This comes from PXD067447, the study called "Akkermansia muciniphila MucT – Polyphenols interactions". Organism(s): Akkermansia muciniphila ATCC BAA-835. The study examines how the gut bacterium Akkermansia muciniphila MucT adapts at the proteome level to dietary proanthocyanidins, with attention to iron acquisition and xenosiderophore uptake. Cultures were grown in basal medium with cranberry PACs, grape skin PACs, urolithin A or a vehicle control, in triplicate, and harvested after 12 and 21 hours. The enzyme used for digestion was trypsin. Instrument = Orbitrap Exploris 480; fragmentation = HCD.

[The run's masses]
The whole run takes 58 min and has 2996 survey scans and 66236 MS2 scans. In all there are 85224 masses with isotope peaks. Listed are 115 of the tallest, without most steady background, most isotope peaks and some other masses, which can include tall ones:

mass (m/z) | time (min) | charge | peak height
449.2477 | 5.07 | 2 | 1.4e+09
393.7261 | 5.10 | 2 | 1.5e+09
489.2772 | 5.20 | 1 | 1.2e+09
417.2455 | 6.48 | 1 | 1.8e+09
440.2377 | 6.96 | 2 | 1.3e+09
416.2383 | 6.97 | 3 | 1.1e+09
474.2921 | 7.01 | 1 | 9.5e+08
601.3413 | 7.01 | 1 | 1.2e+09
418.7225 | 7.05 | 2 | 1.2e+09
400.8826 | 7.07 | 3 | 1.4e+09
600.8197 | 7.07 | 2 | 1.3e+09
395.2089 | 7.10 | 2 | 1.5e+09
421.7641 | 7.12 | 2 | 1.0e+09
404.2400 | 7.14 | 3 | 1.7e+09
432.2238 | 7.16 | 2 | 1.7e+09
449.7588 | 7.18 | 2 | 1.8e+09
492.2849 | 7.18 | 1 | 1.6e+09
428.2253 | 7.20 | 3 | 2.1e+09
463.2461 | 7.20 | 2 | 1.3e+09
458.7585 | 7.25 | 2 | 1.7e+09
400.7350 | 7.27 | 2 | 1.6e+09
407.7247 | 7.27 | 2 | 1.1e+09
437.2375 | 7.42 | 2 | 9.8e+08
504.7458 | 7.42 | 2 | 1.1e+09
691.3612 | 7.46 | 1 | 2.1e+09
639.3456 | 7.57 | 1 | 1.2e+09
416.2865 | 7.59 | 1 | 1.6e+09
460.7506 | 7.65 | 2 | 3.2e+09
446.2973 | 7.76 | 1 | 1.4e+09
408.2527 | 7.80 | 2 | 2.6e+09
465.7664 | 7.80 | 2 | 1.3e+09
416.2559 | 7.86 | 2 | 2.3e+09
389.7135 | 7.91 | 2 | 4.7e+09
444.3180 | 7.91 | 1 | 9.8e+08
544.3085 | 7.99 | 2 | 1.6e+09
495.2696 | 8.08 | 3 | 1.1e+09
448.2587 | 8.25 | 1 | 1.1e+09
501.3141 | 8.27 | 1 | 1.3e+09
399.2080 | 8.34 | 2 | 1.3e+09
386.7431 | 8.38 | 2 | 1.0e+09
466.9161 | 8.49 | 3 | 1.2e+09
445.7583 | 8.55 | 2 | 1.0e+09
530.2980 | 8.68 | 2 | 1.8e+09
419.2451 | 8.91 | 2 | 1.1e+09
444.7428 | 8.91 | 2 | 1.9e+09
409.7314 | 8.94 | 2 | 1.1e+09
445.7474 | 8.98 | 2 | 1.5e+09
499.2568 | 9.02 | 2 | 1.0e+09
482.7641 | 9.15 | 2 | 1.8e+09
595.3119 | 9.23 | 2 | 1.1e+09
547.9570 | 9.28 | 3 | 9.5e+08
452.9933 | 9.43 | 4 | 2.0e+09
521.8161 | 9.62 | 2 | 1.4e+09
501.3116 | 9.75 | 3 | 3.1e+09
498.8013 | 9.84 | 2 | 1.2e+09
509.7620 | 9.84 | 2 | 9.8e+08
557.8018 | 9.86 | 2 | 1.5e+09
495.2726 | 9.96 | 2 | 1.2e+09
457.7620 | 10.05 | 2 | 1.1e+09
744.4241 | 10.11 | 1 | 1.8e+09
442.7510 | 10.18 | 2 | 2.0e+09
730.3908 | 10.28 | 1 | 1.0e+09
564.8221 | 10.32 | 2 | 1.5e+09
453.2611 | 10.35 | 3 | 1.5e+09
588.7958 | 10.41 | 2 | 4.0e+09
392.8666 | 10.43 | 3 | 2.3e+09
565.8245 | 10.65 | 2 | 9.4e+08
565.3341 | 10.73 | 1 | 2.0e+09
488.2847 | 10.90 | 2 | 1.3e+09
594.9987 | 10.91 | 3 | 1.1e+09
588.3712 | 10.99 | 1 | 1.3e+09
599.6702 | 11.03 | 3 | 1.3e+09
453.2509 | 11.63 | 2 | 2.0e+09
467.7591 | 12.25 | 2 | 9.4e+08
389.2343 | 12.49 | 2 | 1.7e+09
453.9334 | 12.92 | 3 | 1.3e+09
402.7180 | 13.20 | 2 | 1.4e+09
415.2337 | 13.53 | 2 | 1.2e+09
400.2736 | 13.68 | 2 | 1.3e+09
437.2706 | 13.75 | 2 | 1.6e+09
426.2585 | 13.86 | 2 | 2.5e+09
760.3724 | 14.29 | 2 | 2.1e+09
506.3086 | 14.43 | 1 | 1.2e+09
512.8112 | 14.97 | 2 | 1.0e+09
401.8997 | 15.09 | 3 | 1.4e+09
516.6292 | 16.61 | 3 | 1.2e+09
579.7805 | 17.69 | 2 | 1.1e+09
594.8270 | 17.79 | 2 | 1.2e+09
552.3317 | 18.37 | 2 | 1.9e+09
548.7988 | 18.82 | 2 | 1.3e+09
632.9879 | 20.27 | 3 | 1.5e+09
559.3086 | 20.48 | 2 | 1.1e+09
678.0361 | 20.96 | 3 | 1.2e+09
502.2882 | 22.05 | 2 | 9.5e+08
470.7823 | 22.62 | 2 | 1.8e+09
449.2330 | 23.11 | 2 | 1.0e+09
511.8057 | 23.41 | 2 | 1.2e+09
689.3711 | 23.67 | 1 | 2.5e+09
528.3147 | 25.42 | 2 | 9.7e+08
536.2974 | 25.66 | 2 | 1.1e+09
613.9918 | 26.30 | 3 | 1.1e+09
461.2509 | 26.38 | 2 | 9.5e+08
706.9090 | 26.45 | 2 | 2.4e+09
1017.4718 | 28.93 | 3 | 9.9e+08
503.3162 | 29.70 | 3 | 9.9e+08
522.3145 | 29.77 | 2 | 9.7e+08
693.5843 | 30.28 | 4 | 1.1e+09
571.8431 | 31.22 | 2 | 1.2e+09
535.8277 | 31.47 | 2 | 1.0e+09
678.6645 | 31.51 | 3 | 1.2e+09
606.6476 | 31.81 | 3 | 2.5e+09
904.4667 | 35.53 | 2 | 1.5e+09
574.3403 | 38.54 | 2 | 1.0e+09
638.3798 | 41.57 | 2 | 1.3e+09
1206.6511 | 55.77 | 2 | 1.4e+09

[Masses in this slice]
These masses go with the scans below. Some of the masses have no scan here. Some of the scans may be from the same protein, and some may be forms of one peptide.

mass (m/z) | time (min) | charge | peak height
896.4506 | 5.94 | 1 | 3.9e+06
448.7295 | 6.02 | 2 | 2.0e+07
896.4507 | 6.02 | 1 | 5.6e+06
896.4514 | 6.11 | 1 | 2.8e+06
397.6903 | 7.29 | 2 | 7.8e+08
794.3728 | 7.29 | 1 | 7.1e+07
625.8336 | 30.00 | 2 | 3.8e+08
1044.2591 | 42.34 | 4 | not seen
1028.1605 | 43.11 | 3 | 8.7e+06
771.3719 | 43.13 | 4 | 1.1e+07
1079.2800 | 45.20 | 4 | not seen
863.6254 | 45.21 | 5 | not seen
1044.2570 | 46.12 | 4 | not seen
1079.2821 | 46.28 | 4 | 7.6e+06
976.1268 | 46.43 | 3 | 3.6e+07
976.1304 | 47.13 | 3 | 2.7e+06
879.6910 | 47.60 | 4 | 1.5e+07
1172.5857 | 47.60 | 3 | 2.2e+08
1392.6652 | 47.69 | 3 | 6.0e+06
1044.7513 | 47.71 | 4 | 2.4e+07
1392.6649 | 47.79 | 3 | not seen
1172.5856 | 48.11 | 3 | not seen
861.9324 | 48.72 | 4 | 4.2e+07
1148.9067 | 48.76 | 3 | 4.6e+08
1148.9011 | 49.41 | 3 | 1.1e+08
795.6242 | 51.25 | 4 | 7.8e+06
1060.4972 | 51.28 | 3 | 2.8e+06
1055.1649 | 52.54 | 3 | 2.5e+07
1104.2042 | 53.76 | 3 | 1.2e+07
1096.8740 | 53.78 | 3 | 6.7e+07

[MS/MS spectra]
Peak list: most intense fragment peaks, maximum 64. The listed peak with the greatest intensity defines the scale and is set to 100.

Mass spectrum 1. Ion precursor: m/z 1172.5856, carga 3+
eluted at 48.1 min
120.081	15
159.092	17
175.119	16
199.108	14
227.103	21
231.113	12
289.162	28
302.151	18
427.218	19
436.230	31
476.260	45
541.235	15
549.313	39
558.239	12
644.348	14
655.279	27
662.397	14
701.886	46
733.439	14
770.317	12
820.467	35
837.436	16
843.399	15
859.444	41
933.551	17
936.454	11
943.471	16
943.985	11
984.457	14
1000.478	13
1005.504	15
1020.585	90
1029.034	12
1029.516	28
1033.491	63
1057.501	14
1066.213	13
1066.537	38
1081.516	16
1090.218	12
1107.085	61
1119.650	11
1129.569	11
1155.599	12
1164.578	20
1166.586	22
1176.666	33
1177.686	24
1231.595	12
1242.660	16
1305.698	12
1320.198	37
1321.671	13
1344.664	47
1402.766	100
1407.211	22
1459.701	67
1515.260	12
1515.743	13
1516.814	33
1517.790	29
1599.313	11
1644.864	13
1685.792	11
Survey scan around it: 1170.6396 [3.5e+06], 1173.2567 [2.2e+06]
Assignments: 175.119: y_1, 289.162: y_3, 436.230: y_4, 549.313: y_5, 662.397: y_6, 733.439: y_7, 820.467: y_8, 933.551: y_9, 1020.585: y_10, 1119.650: y_11, 1176.666: y_12, 1402.766: y_14, 701.886: y_14++, 1516.814: y_15, 1644.864: y_16, 1029.034: y_19++, 476.260: b_4, 644.348: b_6, 1033.491: b_10, 1231.595: b_12, 1344.664: b_13, 1459.701: b_14, 1685.792: b_16, 843.399: b_16++, 1000.478: b_18++, 1057.501: b_19++, 1166.586: parent-H2O+++, 199.108: PT internal, 227.103: PE internal, 427.218: PTID internal, 655.279: PEWQN internal, 120.081: Imm-F, 159.092: Imm-W
Best hit: ARFTAPASQCPTIDPEWQNPEGVSLSAILFGGR
ID confidence: 0.99
Also possible: none

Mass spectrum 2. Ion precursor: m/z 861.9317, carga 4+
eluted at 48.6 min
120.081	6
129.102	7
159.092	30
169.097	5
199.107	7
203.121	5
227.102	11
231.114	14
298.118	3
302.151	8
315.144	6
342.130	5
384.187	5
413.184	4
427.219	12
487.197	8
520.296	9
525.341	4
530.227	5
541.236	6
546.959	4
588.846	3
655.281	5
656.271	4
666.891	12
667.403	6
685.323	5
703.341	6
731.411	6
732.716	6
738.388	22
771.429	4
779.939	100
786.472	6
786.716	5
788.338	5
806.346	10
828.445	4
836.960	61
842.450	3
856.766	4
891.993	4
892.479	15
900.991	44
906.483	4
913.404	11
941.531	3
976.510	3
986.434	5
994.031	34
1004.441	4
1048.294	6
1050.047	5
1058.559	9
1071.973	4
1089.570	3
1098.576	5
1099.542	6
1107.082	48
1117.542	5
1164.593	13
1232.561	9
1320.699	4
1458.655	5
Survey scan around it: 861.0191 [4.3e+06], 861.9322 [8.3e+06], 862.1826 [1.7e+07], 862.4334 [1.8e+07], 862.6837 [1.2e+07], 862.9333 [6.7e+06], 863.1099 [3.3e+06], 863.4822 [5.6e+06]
Assignments: 588.846: y_11++, 666.891: y_13++, 731.411: y_14++, 779.939: y_15++, 520.296: y_15+++, 836.960: y_16++, 900.991: y_17++, 994.031: y_18++, 1058.559: y_19++, 1107.082: y_20++, 738.388: y_20+++, 1164.593: y_21++, 703.341: b_7, 806.346: b_8, 1004.441: b_10, 1117.542: b_11, 1232.561: b_12, 1458.655: b_14, 771.429: y_15-NH3++, 828.445: y_16-NH3++, 891.993: y_17-H2O++, 892.479: y_17-NH3++, 1050.047: y_19-NH3++, 231.114: b_2-H2O, 302.151: b_3-H2O, 788.338: b_8-H2O, 986.434: b_10-H2O, 169.097: AP internal, 199.107: PT internal, 227.102: PE internal, 315.144: WQ internal, 342.130: DPE internal, 384.187: PASQ internal, 413.184: PEW internal, 427.219: PTID internal, 487.197: PASQC internal, 655.281: PEWQN internal, 120.081: Imm-F, 159.092: Imm-W
Best hit: FTAPASQCPTIDPEWQNPEGVSLSAILFGGRR
ID confidence: 0.90
Also possible: none

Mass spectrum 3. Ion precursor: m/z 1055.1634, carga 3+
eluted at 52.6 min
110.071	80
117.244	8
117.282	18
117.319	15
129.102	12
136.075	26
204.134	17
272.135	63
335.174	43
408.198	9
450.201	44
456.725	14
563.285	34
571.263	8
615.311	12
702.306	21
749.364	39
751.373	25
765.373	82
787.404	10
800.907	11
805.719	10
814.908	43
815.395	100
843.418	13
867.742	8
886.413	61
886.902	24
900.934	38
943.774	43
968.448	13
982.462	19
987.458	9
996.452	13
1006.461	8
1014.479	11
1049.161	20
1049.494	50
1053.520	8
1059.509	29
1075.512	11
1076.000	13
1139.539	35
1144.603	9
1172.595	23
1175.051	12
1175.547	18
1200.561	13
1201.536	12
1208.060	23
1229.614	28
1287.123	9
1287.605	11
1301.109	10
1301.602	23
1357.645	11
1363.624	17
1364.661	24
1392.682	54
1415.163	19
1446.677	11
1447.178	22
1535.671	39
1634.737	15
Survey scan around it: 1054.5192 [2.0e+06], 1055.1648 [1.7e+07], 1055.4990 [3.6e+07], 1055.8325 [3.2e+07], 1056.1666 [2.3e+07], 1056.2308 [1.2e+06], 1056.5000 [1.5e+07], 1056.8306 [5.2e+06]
Assignments: 204.134: y_2, 335.174: y_3, 450.201: y_4, 563.285: y_5, 749.364: y_6, 1014.479: y_8, 1200.561: y_9, 1363.624: y_10, 1535.671: y_12, 1634.737: y_13, 996.452: y_16++, 1175.051: y_19++, 1446.677: y_24++, 272.135: b_2, 571.263: b_5, 702.306: b_6, 815.395: b_7, 408.198: b_7++, 456.725: b_8++, 1059.509: b_9, 1172.595: b_10, 1229.614: b_11, 615.311: b_11++, 1392.682: b_12, 765.373: b_13++, 814.908: b_14++, 843.418: b_15++, 900.934: b_16++, 982.462: b_17++, 1075.512: b_18++, 1139.539: b_19++, 1208.060: b_20++, 1301.109: b_21++, 1357.645: b_22++, 1415.163: b_23++, 129.102: y_1-H2O, 1144.603: a_10, 1049.161: parent-H2O+++, 1049.494: parent-NH3+++, 110.071: Imm-H, 136.075: Imm-Y, 1175.547: y_19++ M+1, 1301.602: b_21++ M+1, 1447.178: y_24++ M+1
Best hit: RDPMAMLPFIGYHVGDYWQHWLDMGK
ID confidence: 0.99
Also possible: none

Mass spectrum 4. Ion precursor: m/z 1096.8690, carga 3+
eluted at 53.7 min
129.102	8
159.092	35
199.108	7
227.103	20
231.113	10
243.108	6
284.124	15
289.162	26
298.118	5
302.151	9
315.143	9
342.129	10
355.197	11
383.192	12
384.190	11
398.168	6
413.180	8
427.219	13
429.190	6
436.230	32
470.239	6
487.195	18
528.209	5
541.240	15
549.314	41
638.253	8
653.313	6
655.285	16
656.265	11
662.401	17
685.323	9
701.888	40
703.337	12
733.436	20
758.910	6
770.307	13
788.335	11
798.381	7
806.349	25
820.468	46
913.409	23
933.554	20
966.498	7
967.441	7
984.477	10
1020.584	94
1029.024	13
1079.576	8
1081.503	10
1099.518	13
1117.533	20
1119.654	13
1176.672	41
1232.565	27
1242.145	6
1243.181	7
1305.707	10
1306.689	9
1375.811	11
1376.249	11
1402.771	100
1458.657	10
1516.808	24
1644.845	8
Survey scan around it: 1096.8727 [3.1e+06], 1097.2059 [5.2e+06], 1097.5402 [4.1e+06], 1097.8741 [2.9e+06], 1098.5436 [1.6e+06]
Against scan 2, this peptide measures about 156.11 Da lighter. The peaks in common include that scan's b_7, b_8, b_11, b_12 and b_14. Moved by the same mass, divided by the ion's charge: that scan's y_15++ to 701.888 (y_14++ here), y_16++ to 758.910 (y_15++ here), y_20++ to 1029.024 (y_19++ here).
Assignments: 289.162: y_3, 436.230: y_4, 549.314: y_5, 662.401: y_6, 733.436: y_7, 820.468: y_8, 933.554: y_9, 1020.584: y_10, 1119.654: y_11, 1176.672: y_12, 1305.707: y_13, 1402.771: y_14, 701.888: y_14++, 1516.808: y_15, 758.910: y_15++, 1029.024: y_19++, 1242.145: y_23++, 703.337: b_7, 806.349: b_8, 1117.533: b_11, 1232.565: b_12, 1458.657: b_14, 231.113: b_2-H2O, 302.151: b_3-H2O, 470.239: b_5-H2O, 685.323: b_7-H2O, 788.335: b_8-H2O, 1099.518: b_11-H2O, 199.108: PT internal, 227.103: PE internal, 243.108: QN internal, 284.124: PEG internal, 315.143: WQ internal, 342.129: DPE internal, 383.192: PEGV internal, 384.190: PASQ internal, 398.168: NPEG internal, 413.180: PEW internal, 427.219: PTID internal, 429.190: WQN internal, 487.195: PASQC internal, 528.209: DPEW internal, 541.240: PEWQ internal, 653.313: PTIDPE internal, 655.285: PEWQN internal, 159.092: Imm-W
Best hit: FTAPASQCPTIDPEWQNPEGVSLSAILFGGR
ID confidence: 0.99
Also possible: none

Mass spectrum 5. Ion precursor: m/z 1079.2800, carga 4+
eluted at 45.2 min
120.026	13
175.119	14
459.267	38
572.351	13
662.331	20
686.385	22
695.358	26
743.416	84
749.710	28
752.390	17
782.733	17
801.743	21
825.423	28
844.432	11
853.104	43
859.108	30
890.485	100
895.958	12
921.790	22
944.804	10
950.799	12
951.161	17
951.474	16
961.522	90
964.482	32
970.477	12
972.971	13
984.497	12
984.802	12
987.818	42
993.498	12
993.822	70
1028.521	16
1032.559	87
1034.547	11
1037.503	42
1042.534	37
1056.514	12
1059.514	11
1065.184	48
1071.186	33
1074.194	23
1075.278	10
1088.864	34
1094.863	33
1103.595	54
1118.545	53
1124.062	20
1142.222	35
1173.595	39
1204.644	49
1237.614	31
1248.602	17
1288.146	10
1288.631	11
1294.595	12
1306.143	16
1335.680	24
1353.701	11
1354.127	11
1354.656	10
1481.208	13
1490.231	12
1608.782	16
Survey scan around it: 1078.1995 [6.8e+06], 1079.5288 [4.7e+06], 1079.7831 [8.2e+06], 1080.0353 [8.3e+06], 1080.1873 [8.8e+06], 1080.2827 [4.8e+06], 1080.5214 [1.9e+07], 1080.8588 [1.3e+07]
Assignments: 175.119: y_1, 459.267: y_4, 572.351: y_5, 686.385: y_6, 743.416: y_7, 890.485: y_8, 961.522: y_9, 1032.559: y_10, 1103.595: y_11, 1204.644: y_12, 1335.680: y_13, 1608.782: y_16, 752.390: b_13++, 895.958: b_15++, 964.482: b_16++, 662.331: b_17+++, 1042.534: b_18++, 695.358: b_18+++, 1124.062: b_19++, 749.710: b_19+++, 1173.595: b_20++, 782.733: b_20+++, 801.743: b_21+++, 1237.614: b_22++, 825.423: b_22+++, 1288.146: b_23++, 859.108: b_23+++, 921.790: b_25+++, 950.799: b_26+++, 1490.231: b_27++, 993.822: b_27+++, 1037.503: b_28+++, 1071.186: b_29+++, 1094.863: b_30+++, 1118.545: b_31+++, 1142.222: b_32+++, 1481.208: b_27-H2O++
Best hit: RATTMPLVFQSRDWTHGVYVGATMGSEMTAAAFGNIGQVR
ID confidence: 0.99
Also possible: none

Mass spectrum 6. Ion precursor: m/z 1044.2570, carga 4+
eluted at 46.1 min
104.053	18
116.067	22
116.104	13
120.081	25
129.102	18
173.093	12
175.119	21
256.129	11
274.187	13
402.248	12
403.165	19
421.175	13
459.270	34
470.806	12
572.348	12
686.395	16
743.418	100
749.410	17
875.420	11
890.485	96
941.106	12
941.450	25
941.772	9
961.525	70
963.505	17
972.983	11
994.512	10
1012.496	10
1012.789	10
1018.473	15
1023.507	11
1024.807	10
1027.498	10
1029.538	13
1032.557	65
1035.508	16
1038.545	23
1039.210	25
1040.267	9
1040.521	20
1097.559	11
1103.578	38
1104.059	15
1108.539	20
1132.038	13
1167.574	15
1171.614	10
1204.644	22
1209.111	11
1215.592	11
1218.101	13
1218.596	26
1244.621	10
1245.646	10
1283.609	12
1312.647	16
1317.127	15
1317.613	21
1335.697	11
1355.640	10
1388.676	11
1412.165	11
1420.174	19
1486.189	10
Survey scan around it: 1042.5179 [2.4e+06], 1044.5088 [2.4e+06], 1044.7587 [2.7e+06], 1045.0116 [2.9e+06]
Compared with scan 5, the neutral mass is about 140.09 Da lighter. Shared peaks include scan 5's y_6, y_7, y_8, y_9, y_10, y_11, y_12 and y_13. Moved by the same mass, divided by the ion's charge: scan 5's b_22++ to 1167.574 (b_21++ here), b_23++ to 1218.101 (b_22++ here), b_27++ to 1420.174 (b_26++ here).
Assignments: 175.119: y_1, 274.187: y_2, 402.248: y_3, 459.270: y_4, 572.348: y_5, 686.395: y_6, 743.418: y_7, 890.485: y_8, 961.525: y_9, 1032.557: y_10, 1103.578: y_11, 1204.644: y_12, 1335.697: y_13, 173.093: b_2, 421.175: b_4, 1132.038: b_20++, 1167.574: b_21++, 1218.101: b_22++, 1283.609: b_23++, 1355.640: b_25++, 1420.174: b_26++, 256.129: b_3-H2O, 403.165: b_4-H2O, 104.053: Imm-M, 120.081: Imm-F, 1218.596: b_22++ M+1
Best hit: ATTM(ox)PLVFQSRDWTHGVYVGATMGSEMTAAAFGNIGQVR
ID confidence: 0.99
Also possible: none

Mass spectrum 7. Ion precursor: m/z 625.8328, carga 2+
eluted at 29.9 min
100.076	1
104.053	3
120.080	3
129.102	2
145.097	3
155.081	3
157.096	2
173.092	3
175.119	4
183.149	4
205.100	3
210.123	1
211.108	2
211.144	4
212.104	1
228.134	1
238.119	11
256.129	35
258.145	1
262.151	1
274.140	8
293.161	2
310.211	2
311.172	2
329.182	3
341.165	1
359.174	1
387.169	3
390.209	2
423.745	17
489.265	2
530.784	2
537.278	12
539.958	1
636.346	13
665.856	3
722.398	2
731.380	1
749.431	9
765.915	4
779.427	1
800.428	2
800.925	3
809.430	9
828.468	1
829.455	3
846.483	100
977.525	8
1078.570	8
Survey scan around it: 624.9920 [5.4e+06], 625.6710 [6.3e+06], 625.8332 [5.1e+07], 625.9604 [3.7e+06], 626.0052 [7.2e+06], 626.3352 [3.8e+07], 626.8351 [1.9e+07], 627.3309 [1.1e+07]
Assignments: 175.119: y_1, 262.151: y_2, 390.209: y_3, 537.278: y_4, 636.346: y_5, 749.431: y_6, 846.483: y_7, 423.745: y_7++, 977.525: y_8, 489.265: y_8++, 1078.570: y_9, 173.092: b_2, 274.140: b_3, 828.468: y_7-H2O, 829.455: y_7-NH3, 530.784: y_9-H2O++, 155.081: b_2-H2O, 256.129: b_3-H2O, 387.169: b_4-H2O, 145.097: a_2, 183.149: PL-CO internal, 211.144: PL internal, 310.211: PLV internal, 104.053: Imm-M, 120.080: Imm-F
Best hit: ATTMPLVFQSR
ID confidence: 0.99
Also possible: none

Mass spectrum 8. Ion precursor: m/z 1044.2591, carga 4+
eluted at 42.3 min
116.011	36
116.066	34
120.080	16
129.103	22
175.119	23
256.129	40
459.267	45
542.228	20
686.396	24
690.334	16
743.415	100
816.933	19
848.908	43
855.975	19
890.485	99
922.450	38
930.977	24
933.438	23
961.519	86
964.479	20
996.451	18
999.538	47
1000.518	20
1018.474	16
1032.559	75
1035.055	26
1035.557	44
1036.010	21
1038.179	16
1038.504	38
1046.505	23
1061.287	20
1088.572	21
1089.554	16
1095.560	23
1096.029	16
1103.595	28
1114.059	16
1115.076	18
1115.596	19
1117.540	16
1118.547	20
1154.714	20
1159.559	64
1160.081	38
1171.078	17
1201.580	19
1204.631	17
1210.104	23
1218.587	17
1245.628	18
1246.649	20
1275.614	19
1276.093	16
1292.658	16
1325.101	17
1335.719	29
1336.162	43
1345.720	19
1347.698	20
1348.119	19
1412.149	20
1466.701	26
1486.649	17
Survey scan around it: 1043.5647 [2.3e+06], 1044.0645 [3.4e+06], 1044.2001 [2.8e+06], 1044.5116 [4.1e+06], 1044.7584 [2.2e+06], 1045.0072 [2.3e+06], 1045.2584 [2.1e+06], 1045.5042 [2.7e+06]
The same precursor as scan 6, but 4 min earlier. A modification may sit on another residue here, which would move the fragments between the two sites. Recurring here: that scan's y_4, y_6, y_7, y_8, y_9, y_10, y_11 and y_12.
Assignments: 175.119: y_1, 459.267: y_4, 686.396: y_6, 743.415: y_7, 890.485: y_8, 961.519: y_9, 1032.559: y_10, 1103.595: y_11, 1204.631: y_12, 964.479: b_17++, 1095.560: b_19++, 1159.559: b_21++, 1210.104: b_22++, 1275.614: b_23++, 1412.149: b_26++, 256.129: b_3-H2O, 1201.580: b_22-NH3++, 120.080: Imm-F
Best hit: ATTMPLVFQSRDWTHGVYVGATMGSEM(ox)TAAAFGNIGQVR
ID confidence: 0.80
Also possible: ATTMPLVFQSRDWTHGVYVGATM(ox)GSEMTAAAFGNIGQVR [0.10]

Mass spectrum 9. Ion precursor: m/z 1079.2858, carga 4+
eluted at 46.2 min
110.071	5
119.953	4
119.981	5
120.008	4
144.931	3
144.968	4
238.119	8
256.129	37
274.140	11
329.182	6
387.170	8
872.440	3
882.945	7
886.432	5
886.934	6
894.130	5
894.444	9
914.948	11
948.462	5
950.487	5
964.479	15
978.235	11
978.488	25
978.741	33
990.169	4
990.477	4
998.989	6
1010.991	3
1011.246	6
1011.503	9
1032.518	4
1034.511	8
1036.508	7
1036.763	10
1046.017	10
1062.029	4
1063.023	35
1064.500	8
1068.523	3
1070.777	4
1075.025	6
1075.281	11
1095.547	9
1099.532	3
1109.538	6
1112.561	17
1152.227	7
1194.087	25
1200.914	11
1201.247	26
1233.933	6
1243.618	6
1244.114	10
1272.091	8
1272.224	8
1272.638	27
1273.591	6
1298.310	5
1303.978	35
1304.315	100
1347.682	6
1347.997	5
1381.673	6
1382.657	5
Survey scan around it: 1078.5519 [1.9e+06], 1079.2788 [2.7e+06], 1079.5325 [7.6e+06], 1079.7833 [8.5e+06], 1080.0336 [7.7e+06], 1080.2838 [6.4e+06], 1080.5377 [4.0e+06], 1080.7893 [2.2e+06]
Assignments: 882.945: y_17++, 948.462: y_18++, 998.989: y_19++, 1034.511: y_20++, 1063.023: y_21++, 1112.561: y_22++, 1194.087: y_23++, 1243.618: y_24++, 1200.914: y_33+++, 1303.978: y_36+++, 274.140: b_3, 1347.682: b_12, 886.432: b_15++, 914.948: b_16++, 964.479: b_17++, 1046.017: b_18++, 1095.547: b_19++, 1233.933: b_35+++, 990.477: y_19-NH3++, 1382.657: y_27-NH3++, 256.129: b_3-H2O, 387.170: b_4-H2O, 1075.025: parent-NH3++++, 329.182: VGAT internal, 110.071: Imm-H, 886.934: b_15++ M+1, 1075.281: parent-NH3++++ M+1, 1201.247: y_33+++ M+1, 1244.114: y_24++ M+1, 1304.315: y_36+++ M+1
Best hit: ATTMPLVFQSRDWTHGVYVGATMGSEMTAAAFGNIGQVRR
ID confidence: 0.90
Also possible: none

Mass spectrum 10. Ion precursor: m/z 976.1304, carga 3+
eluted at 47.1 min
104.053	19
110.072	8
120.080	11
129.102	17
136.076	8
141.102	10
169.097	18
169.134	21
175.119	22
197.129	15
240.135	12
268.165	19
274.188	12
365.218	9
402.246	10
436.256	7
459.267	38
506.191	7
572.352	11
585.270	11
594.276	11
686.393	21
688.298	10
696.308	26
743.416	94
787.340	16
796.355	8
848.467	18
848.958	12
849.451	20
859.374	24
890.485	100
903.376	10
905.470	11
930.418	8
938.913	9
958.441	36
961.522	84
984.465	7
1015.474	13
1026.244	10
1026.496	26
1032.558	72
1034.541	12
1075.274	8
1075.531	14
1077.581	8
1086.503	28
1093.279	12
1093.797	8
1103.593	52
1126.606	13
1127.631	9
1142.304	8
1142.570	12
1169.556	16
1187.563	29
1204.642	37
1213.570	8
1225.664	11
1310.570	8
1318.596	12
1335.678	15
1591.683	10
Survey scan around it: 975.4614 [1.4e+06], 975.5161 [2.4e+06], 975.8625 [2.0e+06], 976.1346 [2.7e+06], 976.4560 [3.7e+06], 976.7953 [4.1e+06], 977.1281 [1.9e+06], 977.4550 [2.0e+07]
Against scan 5, the neutral mass is about 1387.72 Da lighter. Recurring here: that scan's y_6, y_7, y_8, y_9, y_10, y_11, y_12 and y_13. Shifted by that mass, divided by the ion's charge: that scan's b_23++ to 594.276 (b_11++ here).
Assignments: 175.119: y_1, 274.188: y_2, 402.246: y_3, 459.267: y_4, 572.352: y_5, 686.393: y_6, 743.416: y_7, 890.485: y_8, 961.522: y_9, 1032.558: y_10, 1103.593: y_11, 1204.642: y_12, 1335.678: y_13, 696.308: b_6, 859.374: b_7, 958.441: b_8, 1086.503: b_10, 594.276: b_11++, 1318.596: b_12, 1591.683: b_15, 585.270: b_11-H2O++, 787.340: b_15-H2O++, 903.376: b_17-H2O++, 104.053: Imm-M, 110.072: Imm-H, 120.080: Imm-F, 136.076: Imm-Y
Best hit: DWTHGVYVGATMGSEMTAAAFGNIGQVR
ID confidence: 0.99
Also possible: none

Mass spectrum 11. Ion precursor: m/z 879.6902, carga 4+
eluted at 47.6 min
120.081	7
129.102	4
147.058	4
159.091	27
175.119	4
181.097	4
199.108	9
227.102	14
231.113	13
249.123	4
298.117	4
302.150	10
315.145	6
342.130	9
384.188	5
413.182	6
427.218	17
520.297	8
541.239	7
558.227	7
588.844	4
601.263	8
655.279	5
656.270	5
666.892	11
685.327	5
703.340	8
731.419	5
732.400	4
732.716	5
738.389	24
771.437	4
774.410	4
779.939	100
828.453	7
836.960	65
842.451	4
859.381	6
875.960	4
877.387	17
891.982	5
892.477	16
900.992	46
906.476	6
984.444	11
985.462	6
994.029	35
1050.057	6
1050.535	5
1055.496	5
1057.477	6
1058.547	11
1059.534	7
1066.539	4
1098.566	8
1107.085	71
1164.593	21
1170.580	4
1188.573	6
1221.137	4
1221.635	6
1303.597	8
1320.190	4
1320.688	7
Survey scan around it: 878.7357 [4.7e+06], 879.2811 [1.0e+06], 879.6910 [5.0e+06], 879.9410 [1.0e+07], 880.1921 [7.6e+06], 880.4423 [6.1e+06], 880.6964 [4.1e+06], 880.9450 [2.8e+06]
Assignments: 175.119: y_1, 588.844: y_11++, 666.892: y_13++, 731.419: y_14++, 779.939: y_15++, 520.297: y_15+++, 836.960: y_16++, 900.992: y_17++, 994.029: y_18++, 1058.547: y_19++, 1107.085: y_20++, 738.389: y_20+++, 1164.593: y_21++, 1221.137: y_22++, 1320.190: y_24++, 249.123: b_2, 703.340: b_7, 877.387: b_8, 1188.573: b_11, 1303.597: b_12, 828.453: y_16-NH3++, 891.982: y_17-H2O++, 892.477: y_17-NH3++, 1098.566: y_20-NH3++, 231.113: b_2-H2O, 302.150: b_3-H2O, 685.327: b_7-H2O, 859.381: b_8-H2O, 1057.477: b_10-H2O, 181.097: PT-H2O internal, 199.108: PT internal, 227.102: PE internal, 315.145: WQ internal, 342.130: DPE internal, 384.188: PASQ internal, 413.182: PEW internal, 427.218: PTID internal, 541.239: PEWQ internal, 655.279: PEWQN internal, 120.081: Imm-F, 159.091: Imm-W, 1221.635: y_22++ M+1, 1320.688: y_24++ M+1
Best hit: FTAPASQC(pam)PTIDPEWQNPEGVSLSAILFGGRR
ID confidence: 0.40
Also possible: none

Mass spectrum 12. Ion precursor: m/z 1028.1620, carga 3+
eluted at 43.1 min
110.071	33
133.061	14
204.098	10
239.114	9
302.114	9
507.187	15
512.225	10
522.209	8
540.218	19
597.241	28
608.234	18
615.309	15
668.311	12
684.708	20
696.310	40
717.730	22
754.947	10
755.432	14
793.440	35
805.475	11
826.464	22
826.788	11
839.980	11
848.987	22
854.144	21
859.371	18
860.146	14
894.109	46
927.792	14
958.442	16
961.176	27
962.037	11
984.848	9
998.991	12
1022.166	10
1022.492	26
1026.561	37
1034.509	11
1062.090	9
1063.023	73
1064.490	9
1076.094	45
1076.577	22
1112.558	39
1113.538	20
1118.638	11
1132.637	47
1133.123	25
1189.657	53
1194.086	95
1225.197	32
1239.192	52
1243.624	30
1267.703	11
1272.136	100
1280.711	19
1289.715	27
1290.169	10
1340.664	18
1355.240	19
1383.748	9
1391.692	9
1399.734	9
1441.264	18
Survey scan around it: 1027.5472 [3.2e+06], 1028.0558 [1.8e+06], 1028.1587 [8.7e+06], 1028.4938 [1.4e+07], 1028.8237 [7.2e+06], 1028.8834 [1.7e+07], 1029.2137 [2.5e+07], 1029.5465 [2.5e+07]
Against scan 10, the neutral mass is about 156.09 Da heavier. The peaks in common include that scan's b_6, b_7 and b_8.
Assignments: 998.991: y_19++, 1034.509: y_20++, 1063.023: y_21++, 1112.558: y_22++, 1194.086: y_23++, 1243.624: y_24++, 1272.136: y_25++, 1340.664: y_26++, 894.109: y_26+++, 927.792: y_27+++, 302.114: b_2, 540.218: b_4, 597.241: b_5, 696.310: b_6, 859.371: b_7, 958.442: b_8, 522.209: b_4-H2O, 512.225: a_4, 668.311: a_6, 1022.166: parent-H2O+++, 1022.492: parent-NH3+++, 110.071: Imm-H
Best hit: DWTHGVYVGATMGSEMTAAAFGNIGQVRR
ID confidence: 0.90
Also possible: none

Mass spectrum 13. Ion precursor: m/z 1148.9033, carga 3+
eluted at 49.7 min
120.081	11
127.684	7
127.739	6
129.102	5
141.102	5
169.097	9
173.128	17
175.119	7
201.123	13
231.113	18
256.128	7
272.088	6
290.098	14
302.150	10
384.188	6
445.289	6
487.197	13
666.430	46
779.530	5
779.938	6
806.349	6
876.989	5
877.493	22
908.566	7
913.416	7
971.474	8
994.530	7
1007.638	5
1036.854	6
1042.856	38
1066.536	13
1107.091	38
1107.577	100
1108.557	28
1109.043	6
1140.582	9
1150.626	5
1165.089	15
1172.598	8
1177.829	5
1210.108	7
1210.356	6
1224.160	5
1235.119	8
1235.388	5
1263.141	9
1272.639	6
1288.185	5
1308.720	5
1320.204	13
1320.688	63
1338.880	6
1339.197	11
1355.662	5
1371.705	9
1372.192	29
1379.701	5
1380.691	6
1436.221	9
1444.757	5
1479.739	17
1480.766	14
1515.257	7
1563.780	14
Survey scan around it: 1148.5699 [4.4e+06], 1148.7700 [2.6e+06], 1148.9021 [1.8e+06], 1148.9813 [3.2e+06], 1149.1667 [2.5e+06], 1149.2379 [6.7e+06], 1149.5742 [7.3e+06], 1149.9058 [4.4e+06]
Same neutral mass as scan 2, in a different charge state. Shared peaks include scan 2's b_8, y_15++ and y_20++.
Assignments: 175.119: y_1, 779.938: y_15++, 1107.091: y_20++, 1320.204: y_24++, 1371.705: y_25++, 806.349: b_8, 1263.141: y_23-NH3++, 231.113: b_2-H2O, 302.150: b_3-H2O, 120.081: Imm-F
Best hit: FTAPASQCPTIDPEWQNPEGVSLSAILFGGRR
ID confidence: 0.60
Also possible: none

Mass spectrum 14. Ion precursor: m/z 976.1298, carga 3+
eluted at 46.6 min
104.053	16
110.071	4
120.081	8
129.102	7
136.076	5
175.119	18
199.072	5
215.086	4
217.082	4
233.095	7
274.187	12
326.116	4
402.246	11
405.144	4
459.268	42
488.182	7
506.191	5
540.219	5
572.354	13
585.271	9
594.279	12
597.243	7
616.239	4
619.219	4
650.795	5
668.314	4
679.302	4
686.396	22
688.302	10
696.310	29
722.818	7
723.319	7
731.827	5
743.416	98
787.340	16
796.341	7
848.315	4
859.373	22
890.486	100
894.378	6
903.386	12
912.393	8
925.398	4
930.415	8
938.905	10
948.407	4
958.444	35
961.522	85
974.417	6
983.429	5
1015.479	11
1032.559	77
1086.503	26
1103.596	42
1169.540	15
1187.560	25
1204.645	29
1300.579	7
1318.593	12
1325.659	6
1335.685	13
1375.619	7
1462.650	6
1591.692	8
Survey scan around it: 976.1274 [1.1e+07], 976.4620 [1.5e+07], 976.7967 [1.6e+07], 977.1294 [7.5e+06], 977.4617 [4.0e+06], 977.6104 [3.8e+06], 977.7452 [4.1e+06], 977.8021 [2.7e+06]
The same precursor as scan 10. The peaks in common include that scan's y_6, y_7, y_8, y_9, y_10, y_11, y_12 and y_13.
Assignments: 175.119: y_1, 274.187: y_2, 402.246: y_3, 459.268: y_4, 572.354: y_5, 686.396: y_6, 743.416: y_7, 890.486: y_8, 961.522: y_9, 1032.559: y_10, 1103.596: y_11, 1204.645: y_12, 1335.685: y_13, 540.219: b_4, 597.243: b_5, 696.310: b_6, 859.373: b_7, 958.444: b_8, 1086.503: b_10, 1187.560: b_11, 594.279: b_11++, 1318.593: b_12, 1375.619: b_13, 1462.650: b_14, 731.827: b_14++, 1591.692: b_15, 796.341: b_15++, 912.393: b_17++, 983.429: b_19++, 1169.540: b_11-H2O, 585.271: b_11-H2O++, 1300.579: b_12-H2O, 650.795: b_12-H2O++, 679.302: b_13-H2O++, 722.818: b_14-H2O++, 787.340: b_15-H2O++, 903.386: b_17-H2O++, 938.905: b_18-H2O++, 974.417: b_19-H2O++, 668.314: a_6, 199.072: SE-H2O internal, 215.086: TM-H2O internal, 217.082: SE internal, 233.095: TM internal, 405.144: MGSE internal, 104.053: Imm-M, 110.071: Imm-H, 120.081: Imm-F, 136.076: Imm-Y, 723.319: b_14-H2O++ M+1
Best hit: DWTHGVYVGATMGSEMTAAAFGNIGQVR
ID confidence: 0.98
Also possible: none

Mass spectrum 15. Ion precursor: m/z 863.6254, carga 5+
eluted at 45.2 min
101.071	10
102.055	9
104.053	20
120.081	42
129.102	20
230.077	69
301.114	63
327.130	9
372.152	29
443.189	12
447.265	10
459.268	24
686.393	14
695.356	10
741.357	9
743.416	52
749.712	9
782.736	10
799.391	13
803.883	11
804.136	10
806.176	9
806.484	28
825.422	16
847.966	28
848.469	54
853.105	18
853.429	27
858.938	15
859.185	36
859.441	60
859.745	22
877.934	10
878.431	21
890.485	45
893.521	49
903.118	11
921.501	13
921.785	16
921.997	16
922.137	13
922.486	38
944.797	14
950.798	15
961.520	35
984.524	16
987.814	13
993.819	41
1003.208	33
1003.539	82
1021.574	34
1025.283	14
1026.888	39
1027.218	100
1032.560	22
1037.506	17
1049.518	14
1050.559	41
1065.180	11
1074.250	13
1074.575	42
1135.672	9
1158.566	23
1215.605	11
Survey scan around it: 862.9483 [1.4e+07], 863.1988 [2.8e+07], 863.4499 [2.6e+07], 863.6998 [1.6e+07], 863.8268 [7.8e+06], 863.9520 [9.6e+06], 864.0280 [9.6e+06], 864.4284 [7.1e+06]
Same neutral mass as scan 5, at another charge and at about the same time. The peaks in common include that scan's b_27+++, b_28+++, y_4, y_6, y_7, y_8, y_9 and y_10.
Assignments: 459.268: y_4, 686.393: y_6, 743.416: y_7, 890.485: y_8, 961.520: y_9, 1032.560: y_10, 695.356: b_18+++, 749.712: b_19+++, 782.736: b_20+++, 825.422: b_22+++, 921.785: b_25+++, 950.798: b_26+++, 993.819: b_27+++, 1037.506: b_28+++, 1215.605: b_11-NH3, 101.071: Imm-Q, 102.055: Imm-E, 104.053: Imm-M, 120.081: Imm-F
Best hit: RATTMPLVFQSRDWTHGVYVGATMGSEMTAAAFGNIGQVR
ID confidence: 0.90
Also possible: none
Likely interfering peptide: DNAAAGAFYRELAEKFPSSAFALQSGGYLLRK [z=4] - 230.077: b_2, 301.114: b_3, 372.152: b_4, 443.189: b_5, 806.484: y_7, 893.521: y_8, 1021.574: y_9

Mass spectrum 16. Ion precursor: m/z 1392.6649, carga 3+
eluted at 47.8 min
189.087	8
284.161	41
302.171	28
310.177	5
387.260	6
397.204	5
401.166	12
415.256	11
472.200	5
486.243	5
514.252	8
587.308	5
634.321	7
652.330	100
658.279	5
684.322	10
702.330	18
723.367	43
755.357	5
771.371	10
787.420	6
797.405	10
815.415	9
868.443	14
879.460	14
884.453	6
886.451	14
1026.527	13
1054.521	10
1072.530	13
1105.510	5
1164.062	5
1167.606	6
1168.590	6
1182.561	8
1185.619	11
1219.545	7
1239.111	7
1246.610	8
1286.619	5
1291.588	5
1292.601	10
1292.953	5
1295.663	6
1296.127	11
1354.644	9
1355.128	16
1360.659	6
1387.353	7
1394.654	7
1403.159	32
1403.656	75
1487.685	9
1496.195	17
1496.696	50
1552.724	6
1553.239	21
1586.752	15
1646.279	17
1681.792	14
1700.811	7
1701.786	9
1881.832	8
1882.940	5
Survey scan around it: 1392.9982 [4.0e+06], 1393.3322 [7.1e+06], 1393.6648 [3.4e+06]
Assignments: 310.177: y_2, 397.204: y_3, 652.330: y_6, 723.367: y_7, 879.460: y_9, 1026.527: y_10, 1246.610: y_12, 1360.659: y_13, 1586.752: y_15, 1700.811: y_16, 1164.062: y_22++, 1403.159: y_26++, 1496.195: y_27++, 1552.724: y_28++, 189.087: b_2, 302.171: b_3, 415.256: b_4, 587.308: b_6, 702.330: b_7, 815.415: b_8, 886.451: b_9, 1072.530: b_10, 1185.619: b_11, 634.321: y_6-H2O, 1394.654: y_26-NH3++, 1487.685: y_27-NH3++, 284.161: b_3-H2O, 684.322: b_7-H2O, 797.405: b_8-H2O, 868.443: b_9-H2O, 1054.521: b_10-H2O, 1167.606: b_11-H2O, 1286.619: b_23-H2O++, 387.260: a_4, 787.420: a_8, 401.166: IGDD internal, 1403.656: y_26++ M+1, 1496.696: y_27++ M+1
Best hit: TSIIGDDIAWIWPHEDGTFHAINPENGYFGVAPGTSYK
ID confidence: 0.99
Also possible: none

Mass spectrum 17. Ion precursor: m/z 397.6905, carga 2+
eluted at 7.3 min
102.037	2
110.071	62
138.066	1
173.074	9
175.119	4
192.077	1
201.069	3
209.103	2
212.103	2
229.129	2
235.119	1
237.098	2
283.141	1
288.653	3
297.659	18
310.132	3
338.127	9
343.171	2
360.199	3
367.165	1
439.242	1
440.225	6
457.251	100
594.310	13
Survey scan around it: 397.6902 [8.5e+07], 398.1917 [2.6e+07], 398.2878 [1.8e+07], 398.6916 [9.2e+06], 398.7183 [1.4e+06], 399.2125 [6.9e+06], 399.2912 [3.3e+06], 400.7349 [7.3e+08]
Assignments: 175.119: y_1, 360.199: y_3, 457.251: y_4, 229.129: y_4++, 594.310: y_5, 297.659: y_5++, 201.069: b_2, 338.127: b_3, 343.171: y_3-NH3, 439.242: y_4-H2O, 440.225: y_4-NH3, 102.037: a_1, 173.074: a_2, 310.132: a_3, 209.103: AH internal, 212.103: PN internal, 235.119: HP internal, 283.141: PNA internal, 110.071: Imm-H
Best hit: (+26)-CAHPNAR
ID confidence: 0.85
Also possible: none

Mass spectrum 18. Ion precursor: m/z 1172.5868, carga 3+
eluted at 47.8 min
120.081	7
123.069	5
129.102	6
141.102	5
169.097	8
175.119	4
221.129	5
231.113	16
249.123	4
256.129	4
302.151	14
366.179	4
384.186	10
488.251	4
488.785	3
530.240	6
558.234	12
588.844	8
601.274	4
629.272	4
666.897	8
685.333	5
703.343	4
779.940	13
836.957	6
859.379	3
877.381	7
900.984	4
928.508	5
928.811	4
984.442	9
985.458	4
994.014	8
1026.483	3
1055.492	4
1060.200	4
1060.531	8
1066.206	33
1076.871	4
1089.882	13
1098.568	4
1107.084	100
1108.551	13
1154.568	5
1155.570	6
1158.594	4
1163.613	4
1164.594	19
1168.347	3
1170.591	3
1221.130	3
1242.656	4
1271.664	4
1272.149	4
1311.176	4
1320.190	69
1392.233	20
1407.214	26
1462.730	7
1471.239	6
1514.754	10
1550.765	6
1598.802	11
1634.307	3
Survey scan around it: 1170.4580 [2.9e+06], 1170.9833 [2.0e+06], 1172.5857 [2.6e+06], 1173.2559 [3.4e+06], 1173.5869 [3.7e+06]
Against scan 2, the neutral mass is about 71.04 Da heavier. The peaks in common include that scan's y_11++, y_13++, y_15++, y_16++, y_17++, y_18++, y_20++ and y_21++. Shifted by that mass: scan 2's b_8 to 877.381.
Assignments: 175.119: y_1, 488.785: y_9++, 588.844: y_11++, 666.897: y_13++, 779.940: y_15++, 836.957: y_16++, 900.984: y_17++, 994.014: y_18++, 1107.084: y_20++, 1164.594: y_21++, 1221.130: y_22++, 1271.664: y_23++, 1320.190: y_24++, 1407.214: y_25++, 1471.239: y_26++, 1514.754: y_27++, 1598.802: y_29++, 1066.206: y_29+++, 1634.307: y_30++, 1089.882: y_30+++, 249.123: b_2, 488.251: b_5, 703.343: b_7, 877.381: b_8, 1098.568: y_20-NH3++, 1155.570: y_21-H2O++, 1311.176: y_24-H2O++, 1462.730: y_26-NH3++, 231.113: b_2-H2O, 302.151: b_3-H2O, 685.333: b_7-H2O, 859.379: b_8-H2O, 221.129: a_2, 141.102: AP-CO internal, 169.097: AP internal, 256.129: PAS internal, 384.186: PASQ internal, 558.234: EWQN internal, 120.081: Imm-F
Best hit: FTAPASQC(pam)PTIDPEWQNPEGVSLSAILFGGRR
ID confidence: 0.90
Also possible: none

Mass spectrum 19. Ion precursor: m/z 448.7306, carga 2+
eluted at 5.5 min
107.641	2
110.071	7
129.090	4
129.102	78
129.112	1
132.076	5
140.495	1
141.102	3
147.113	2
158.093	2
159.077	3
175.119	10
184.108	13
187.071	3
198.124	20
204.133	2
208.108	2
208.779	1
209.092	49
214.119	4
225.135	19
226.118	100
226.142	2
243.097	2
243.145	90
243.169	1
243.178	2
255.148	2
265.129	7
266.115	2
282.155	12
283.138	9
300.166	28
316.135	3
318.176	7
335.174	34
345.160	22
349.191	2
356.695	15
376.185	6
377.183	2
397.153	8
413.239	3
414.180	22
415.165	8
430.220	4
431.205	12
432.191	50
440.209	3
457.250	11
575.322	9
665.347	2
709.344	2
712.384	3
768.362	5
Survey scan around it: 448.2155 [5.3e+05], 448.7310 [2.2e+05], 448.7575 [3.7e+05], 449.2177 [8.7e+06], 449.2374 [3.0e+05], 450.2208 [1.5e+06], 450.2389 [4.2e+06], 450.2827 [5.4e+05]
Compared with scan 17, the neutral mass is about 102.08 Da heavier. Recurring here: that scan's y_1 and y_4. Moved by the same mass: scan 17's b_3 to 440.209 (b_4 here).
Assignments: 175.119: y_1, 457.250: y_4, 665.347: y_6, 768.362: y_7, 440.209: b_4, 158.093: y_1-NH3, 110.071: Imm-H, 129.112: Imm-R
Best hit: KCAHPNAR
ID confidence: 0.90
Also possible: none

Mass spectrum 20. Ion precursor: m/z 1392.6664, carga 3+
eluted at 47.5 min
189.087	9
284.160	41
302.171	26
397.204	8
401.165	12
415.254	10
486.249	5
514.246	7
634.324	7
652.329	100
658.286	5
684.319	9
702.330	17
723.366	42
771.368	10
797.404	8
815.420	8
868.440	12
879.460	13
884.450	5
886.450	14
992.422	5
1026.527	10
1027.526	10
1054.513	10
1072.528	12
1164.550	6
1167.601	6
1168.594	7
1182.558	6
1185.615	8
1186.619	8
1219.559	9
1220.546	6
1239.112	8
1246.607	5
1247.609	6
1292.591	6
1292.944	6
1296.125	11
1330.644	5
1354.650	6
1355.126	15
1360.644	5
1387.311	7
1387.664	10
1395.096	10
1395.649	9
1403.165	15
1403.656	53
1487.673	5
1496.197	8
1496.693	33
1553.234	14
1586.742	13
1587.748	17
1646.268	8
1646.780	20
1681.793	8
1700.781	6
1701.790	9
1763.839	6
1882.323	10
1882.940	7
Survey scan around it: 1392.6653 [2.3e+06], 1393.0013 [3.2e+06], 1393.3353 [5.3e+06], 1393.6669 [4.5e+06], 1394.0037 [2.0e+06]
The same precursor as scan 16 and at about the same time. Recurring here: scan 16's y_7, y_9, y_10, y_12, y_13, y_15, y_16 and y_27++.
Assignments: 397.204: y_3, 652.329: y_6, 723.366: y_7, 879.460: y_9, 1026.527: y_10, 1246.607: y_12, 1360.644: y_13, 1586.742: y_15, 1700.781: y_16, 1496.197: y_27++, 189.087: b_2, 302.171: b_3, 415.254: b_4, 702.330: b_7, 815.420: b_8, 886.450: b_9, 1072.528: b_10, 1185.615: b_11, 634.324: y_6-H2O, 1487.673: y_27-NH3++, 284.160: b_3-H2O, 684.319: b_7-H2O, 797.404: b_8-H2O, 868.440: b_9-H2O, 1054.513: b_10-H2O, 1167.601: b_11-H2O, 401.165: IGDD internal, 486.249: WIW internal, 1027.526: y_10 M+1, 1186.619: b_11 M+1, 1247.609: y_12 M+1, 1587.748: y_15 M+1, 1701.790: y_16 M+1
Best hit: TSIIGDDIAWIWPHEDGTFHAINPENGYFGVAPGTSYK
ID confidence: 0.90
Also possible: none

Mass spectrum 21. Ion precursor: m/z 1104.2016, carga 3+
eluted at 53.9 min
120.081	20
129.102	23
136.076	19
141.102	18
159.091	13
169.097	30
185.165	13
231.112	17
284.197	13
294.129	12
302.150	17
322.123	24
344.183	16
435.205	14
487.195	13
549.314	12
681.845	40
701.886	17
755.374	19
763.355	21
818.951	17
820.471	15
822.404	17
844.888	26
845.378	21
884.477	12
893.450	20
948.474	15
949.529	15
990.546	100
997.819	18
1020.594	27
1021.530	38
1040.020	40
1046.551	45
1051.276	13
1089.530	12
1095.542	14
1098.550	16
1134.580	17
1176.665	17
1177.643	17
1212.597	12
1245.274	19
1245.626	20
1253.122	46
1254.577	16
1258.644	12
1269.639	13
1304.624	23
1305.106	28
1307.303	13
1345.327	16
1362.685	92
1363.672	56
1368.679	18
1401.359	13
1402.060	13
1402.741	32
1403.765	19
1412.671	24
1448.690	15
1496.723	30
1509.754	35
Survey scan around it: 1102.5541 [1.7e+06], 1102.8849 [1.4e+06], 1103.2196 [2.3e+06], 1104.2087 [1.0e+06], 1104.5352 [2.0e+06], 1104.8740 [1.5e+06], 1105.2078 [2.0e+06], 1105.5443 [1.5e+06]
Assignments: 549.314: y_5, 820.471: y_8, 1020.594: y_10, 1176.665: y_12, 1402.741: y_14, 701.886: y_14++, 1040.020: y_19++, 1253.122: y_23++, 1304.624: y_24++, 1368.679: y_25++, 997.819: y_28+++, 231.112: b_2-H2O, 302.150: b_3-H2O, 487.195: PASQC internal, 120.081: Imm-F, 159.091: Imm-W
Best hit: FTAPASQCPTIDPEWQNPEGVSLSAILFGGR with a sodium ion in place of a proton (+21.982 Da); the site is not settled
ID confidence: 0.40
Also possible: none

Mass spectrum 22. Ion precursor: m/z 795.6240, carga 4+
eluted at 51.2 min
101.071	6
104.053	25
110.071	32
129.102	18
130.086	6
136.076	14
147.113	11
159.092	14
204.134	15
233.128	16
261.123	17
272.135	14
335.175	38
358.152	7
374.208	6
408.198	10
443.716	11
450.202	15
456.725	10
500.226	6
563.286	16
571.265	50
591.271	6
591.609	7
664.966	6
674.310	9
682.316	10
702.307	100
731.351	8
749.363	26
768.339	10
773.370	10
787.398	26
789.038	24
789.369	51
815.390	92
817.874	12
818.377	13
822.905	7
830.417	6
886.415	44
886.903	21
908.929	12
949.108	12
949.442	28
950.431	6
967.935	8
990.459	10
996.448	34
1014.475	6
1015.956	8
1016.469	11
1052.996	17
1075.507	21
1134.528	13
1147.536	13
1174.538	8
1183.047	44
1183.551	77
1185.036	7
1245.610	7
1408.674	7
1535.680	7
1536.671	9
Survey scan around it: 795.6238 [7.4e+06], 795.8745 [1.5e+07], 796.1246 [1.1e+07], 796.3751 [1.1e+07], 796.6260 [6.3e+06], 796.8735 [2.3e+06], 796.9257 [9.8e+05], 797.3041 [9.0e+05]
Compared with scan 3, this peptide measures about 16.00 Da heavier. Recurring here: scan 3's y_2, y_3, y_4, y_5, y_6, y_8, y_12 and y_16++. Moved by the same mass, divided by the ion's charge: that scan's b_9 to 1075.507, b_11 to 1245.610, b_12 to 1408.674, b_13++ to 773.370, b_14++ to 822.905.
Assignments: 147.113: y_1, 204.134: y_2, 335.175: y_3, 450.202: y_4, 563.286: y_5, 749.363: y_6, 443.716: y_7++, 1014.475: y_8, 682.316: y_10++, 1535.680: y_12, 768.339: y_12++, 817.874: y_13++, 591.271: y_14+++, 967.935: y_15++, 996.448: y_16++, 1052.996: y_17++, 1183.047: y_19++, 789.038: y_19+++, 272.135: b_2, 500.226: b_4, 571.265: b_5, 702.307: b_6, 815.390: b_7, 408.198: b_7++, 1075.507: b_9, 1245.610: b_11, 1408.674: b_12, 773.370: b_13++, 822.905: b_14++, 908.929: b_16++, 990.459: b_17++, 1147.536: b_19++, 949.108: b_23+++, 129.102: y_1-H2O, 130.086: y_1-NH3, 731.351: y_6-H2O, 1174.538: y_19-NH3++, 674.310: a_6, 787.398: a_7, 233.128: P(ox)F-CO internal, 261.123: P(ox)F internal, 358.152: GYH internal, 374.208: LP(ox)F internal, 101.071: Imm-Q, 104.053: Imm-M, 110.071: Imm-H, 136.076: Imm-Y, 159.092: Imm-W, 591.609: y_14+++ M+1, 789.369: y_19+++ M+1, 818.377: y_13++ M+1, 949.442: b_23+++ M+1, 1183.551: y_19++ M+1, 1536.671: y_12 M+1
Best hit: RDPMAMLP(ox)FIGYHVGDYWQHWLDMGK
ID confidence: 0.99
Also possible: none

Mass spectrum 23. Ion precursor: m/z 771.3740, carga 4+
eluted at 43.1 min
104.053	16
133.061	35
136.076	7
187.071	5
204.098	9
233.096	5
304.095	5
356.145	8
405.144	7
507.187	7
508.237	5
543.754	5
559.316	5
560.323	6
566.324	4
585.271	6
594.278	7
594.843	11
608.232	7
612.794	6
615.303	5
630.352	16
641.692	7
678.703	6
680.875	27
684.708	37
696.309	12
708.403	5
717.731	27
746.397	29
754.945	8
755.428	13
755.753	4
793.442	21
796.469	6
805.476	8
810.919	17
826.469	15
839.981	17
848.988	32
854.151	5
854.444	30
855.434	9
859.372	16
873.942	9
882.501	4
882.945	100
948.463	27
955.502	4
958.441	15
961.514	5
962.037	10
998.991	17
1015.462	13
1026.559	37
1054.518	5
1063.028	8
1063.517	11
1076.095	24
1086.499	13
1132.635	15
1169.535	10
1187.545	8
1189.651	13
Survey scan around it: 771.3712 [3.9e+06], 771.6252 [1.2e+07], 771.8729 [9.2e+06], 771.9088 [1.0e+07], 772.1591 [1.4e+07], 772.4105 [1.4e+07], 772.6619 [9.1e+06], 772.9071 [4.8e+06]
The same neutral mass as scan 12, at another charge and at about the same time. The peaks in common include scan 12's b_6, b_7, b_8, y_19++ and y_21++.
Assignments: 559.316: y_10++, 630.352: y_12++, 680.875: y_13++, 746.397: y_14++, 810.919: y_15++, 882.945: y_17++, 948.463: y_18++, 998.991: y_19++, 1063.028: y_21++, 696.309: b_6, 859.372: b_7, 958.441: b_8, 1015.462: b_9, 508.237: b_9++, 1086.499: b_10, 543.754: b_10++, 1187.545: b_11, 594.278: b_11++, 873.942: y_17-H2O++, 1169.535: b_11-H2O, 585.271: b_11-H2O++, 233.096: TM internal, 405.144: MGSE internal, 104.053: Imm-M, 136.076: Imm-Y
Best hit: DWTHGVYVGATMGSEMTAAAFGNIGQVRR
ID confidence: 0.99
Also possible: none

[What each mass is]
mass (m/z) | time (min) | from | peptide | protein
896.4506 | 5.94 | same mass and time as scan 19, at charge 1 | KCAHPNAR | pckG
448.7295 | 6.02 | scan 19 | KCAHPNAR | pckG
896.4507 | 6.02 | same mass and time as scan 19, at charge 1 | KCAHPNAR | pckG
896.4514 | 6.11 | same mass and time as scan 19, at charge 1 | KCAHPNAR | pckG
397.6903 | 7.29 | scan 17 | (+26)-CAHPNAR | pckG
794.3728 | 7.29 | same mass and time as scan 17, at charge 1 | (+26)-CAHPNAR | pckG
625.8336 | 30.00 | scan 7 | ATTMPLVFQSR | pckG
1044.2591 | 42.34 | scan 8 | ATTMPLVFQSRDWTHGVYVGATMGSEM(ox)TAAAFGNIGQVR (site uncertain) | pckG
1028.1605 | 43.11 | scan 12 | DWTHGVYVGATMGSEMTAAAFGNIGQVRR | pckG
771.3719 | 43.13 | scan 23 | DWTHGVYVGATMGSEMTAAAFGNIGQVRR | pckG
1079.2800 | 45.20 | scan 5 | RATTMPLVFQSRDWTHGVYVGATMGSEMTAAAFGNIGQVR | pckG
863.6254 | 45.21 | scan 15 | RATTMPLVFQSRDWTHGVYVGATMGSEMTAAAFGNIGQVR | pckG
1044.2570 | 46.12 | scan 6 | ATTM(ox)PLVFQSRDWTHGVYVGATMGSEMTAAAFGNIGQVR | pckG
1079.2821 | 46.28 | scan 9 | ATTMPLVFQSRDWTHGVYVGATMGSEMTAAAFGNIGQVRR | pckG
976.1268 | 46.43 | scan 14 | DWTHGVYVGATMGSEMTAAAFGNIGQVR | pckG
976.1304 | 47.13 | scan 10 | DWTHGVYVGATMGSEMTAAAFGNIGQVR | pckG
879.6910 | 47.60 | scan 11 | FTAPASQC(pam)PTIDPEWQNPEGVSLSAILFGGRR (only a guess) | pckG, if the peptide is right
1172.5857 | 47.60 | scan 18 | FTAPASQC(pam)PTIDPEWQNPEGVSLSAILFGGRR | pckG
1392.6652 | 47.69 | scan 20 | TSIIGDDIAWIWPHEDGTFHAINPENGYFGVAPGTSYK | pckG
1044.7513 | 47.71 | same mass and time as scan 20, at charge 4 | TSIIGDDIAWIWPHEDGTFHAINPENGYFGVAPGTSYK | pckG
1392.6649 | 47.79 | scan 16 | TSIIGDDIAWIWPHEDGTFHAINPENGYFGVAPGTSYK | pckG
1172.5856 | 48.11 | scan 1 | ARFTAPASQCPTIDPEWQNPEGVSLSAILFGGR | pckG
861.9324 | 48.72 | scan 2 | FTAPASQCPTIDPEWQNPEGVSLSAILFGGRR | pckG
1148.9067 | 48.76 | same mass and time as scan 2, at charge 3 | FTAPASQCPTIDPEWQNPEGVSLSAILFGGRR | pckG
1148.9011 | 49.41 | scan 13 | FTAPASQCPTIDPEWQNPEGVSLSAILFGGRR (uncertain) | pckG, if the peptide is right
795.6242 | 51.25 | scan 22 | RDPMAMLP(ox)FIGYHVGDYWQHWLDMGK | pckG
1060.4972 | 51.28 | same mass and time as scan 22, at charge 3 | RDPMAMLP(ox)FIGYHVGDYWQHWLDMGK | pckG
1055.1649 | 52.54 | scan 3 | RDPMAMLPFIGYHVGDYWQHWLDMGK | pckG
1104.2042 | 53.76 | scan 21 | FTAPASQCPTIDPEWQNPEGVSLSAILFGGR with a sodium ion in place of a proton (+21.982 Da); the site is not settled (only a guess) | pckG, if the peptide is right
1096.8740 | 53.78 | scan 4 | FTAPASQCPTIDPEWQNPEGVSLSAILFGGR | pckG

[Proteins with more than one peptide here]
- Scans 1, 2, 3, 4, 5, 6, 7, 8, 9, 10, 12, 14, 15, 16, 17, 18, 19, 20, 22 and 23: 13 peptides of Phosphoenolpyruvate carboxykinase [GTP] (pckG, B2URF0). These scans cover residues 295-332 and 386-490 of its 608 residues. Scans 11, 13 and 21 may belong here too.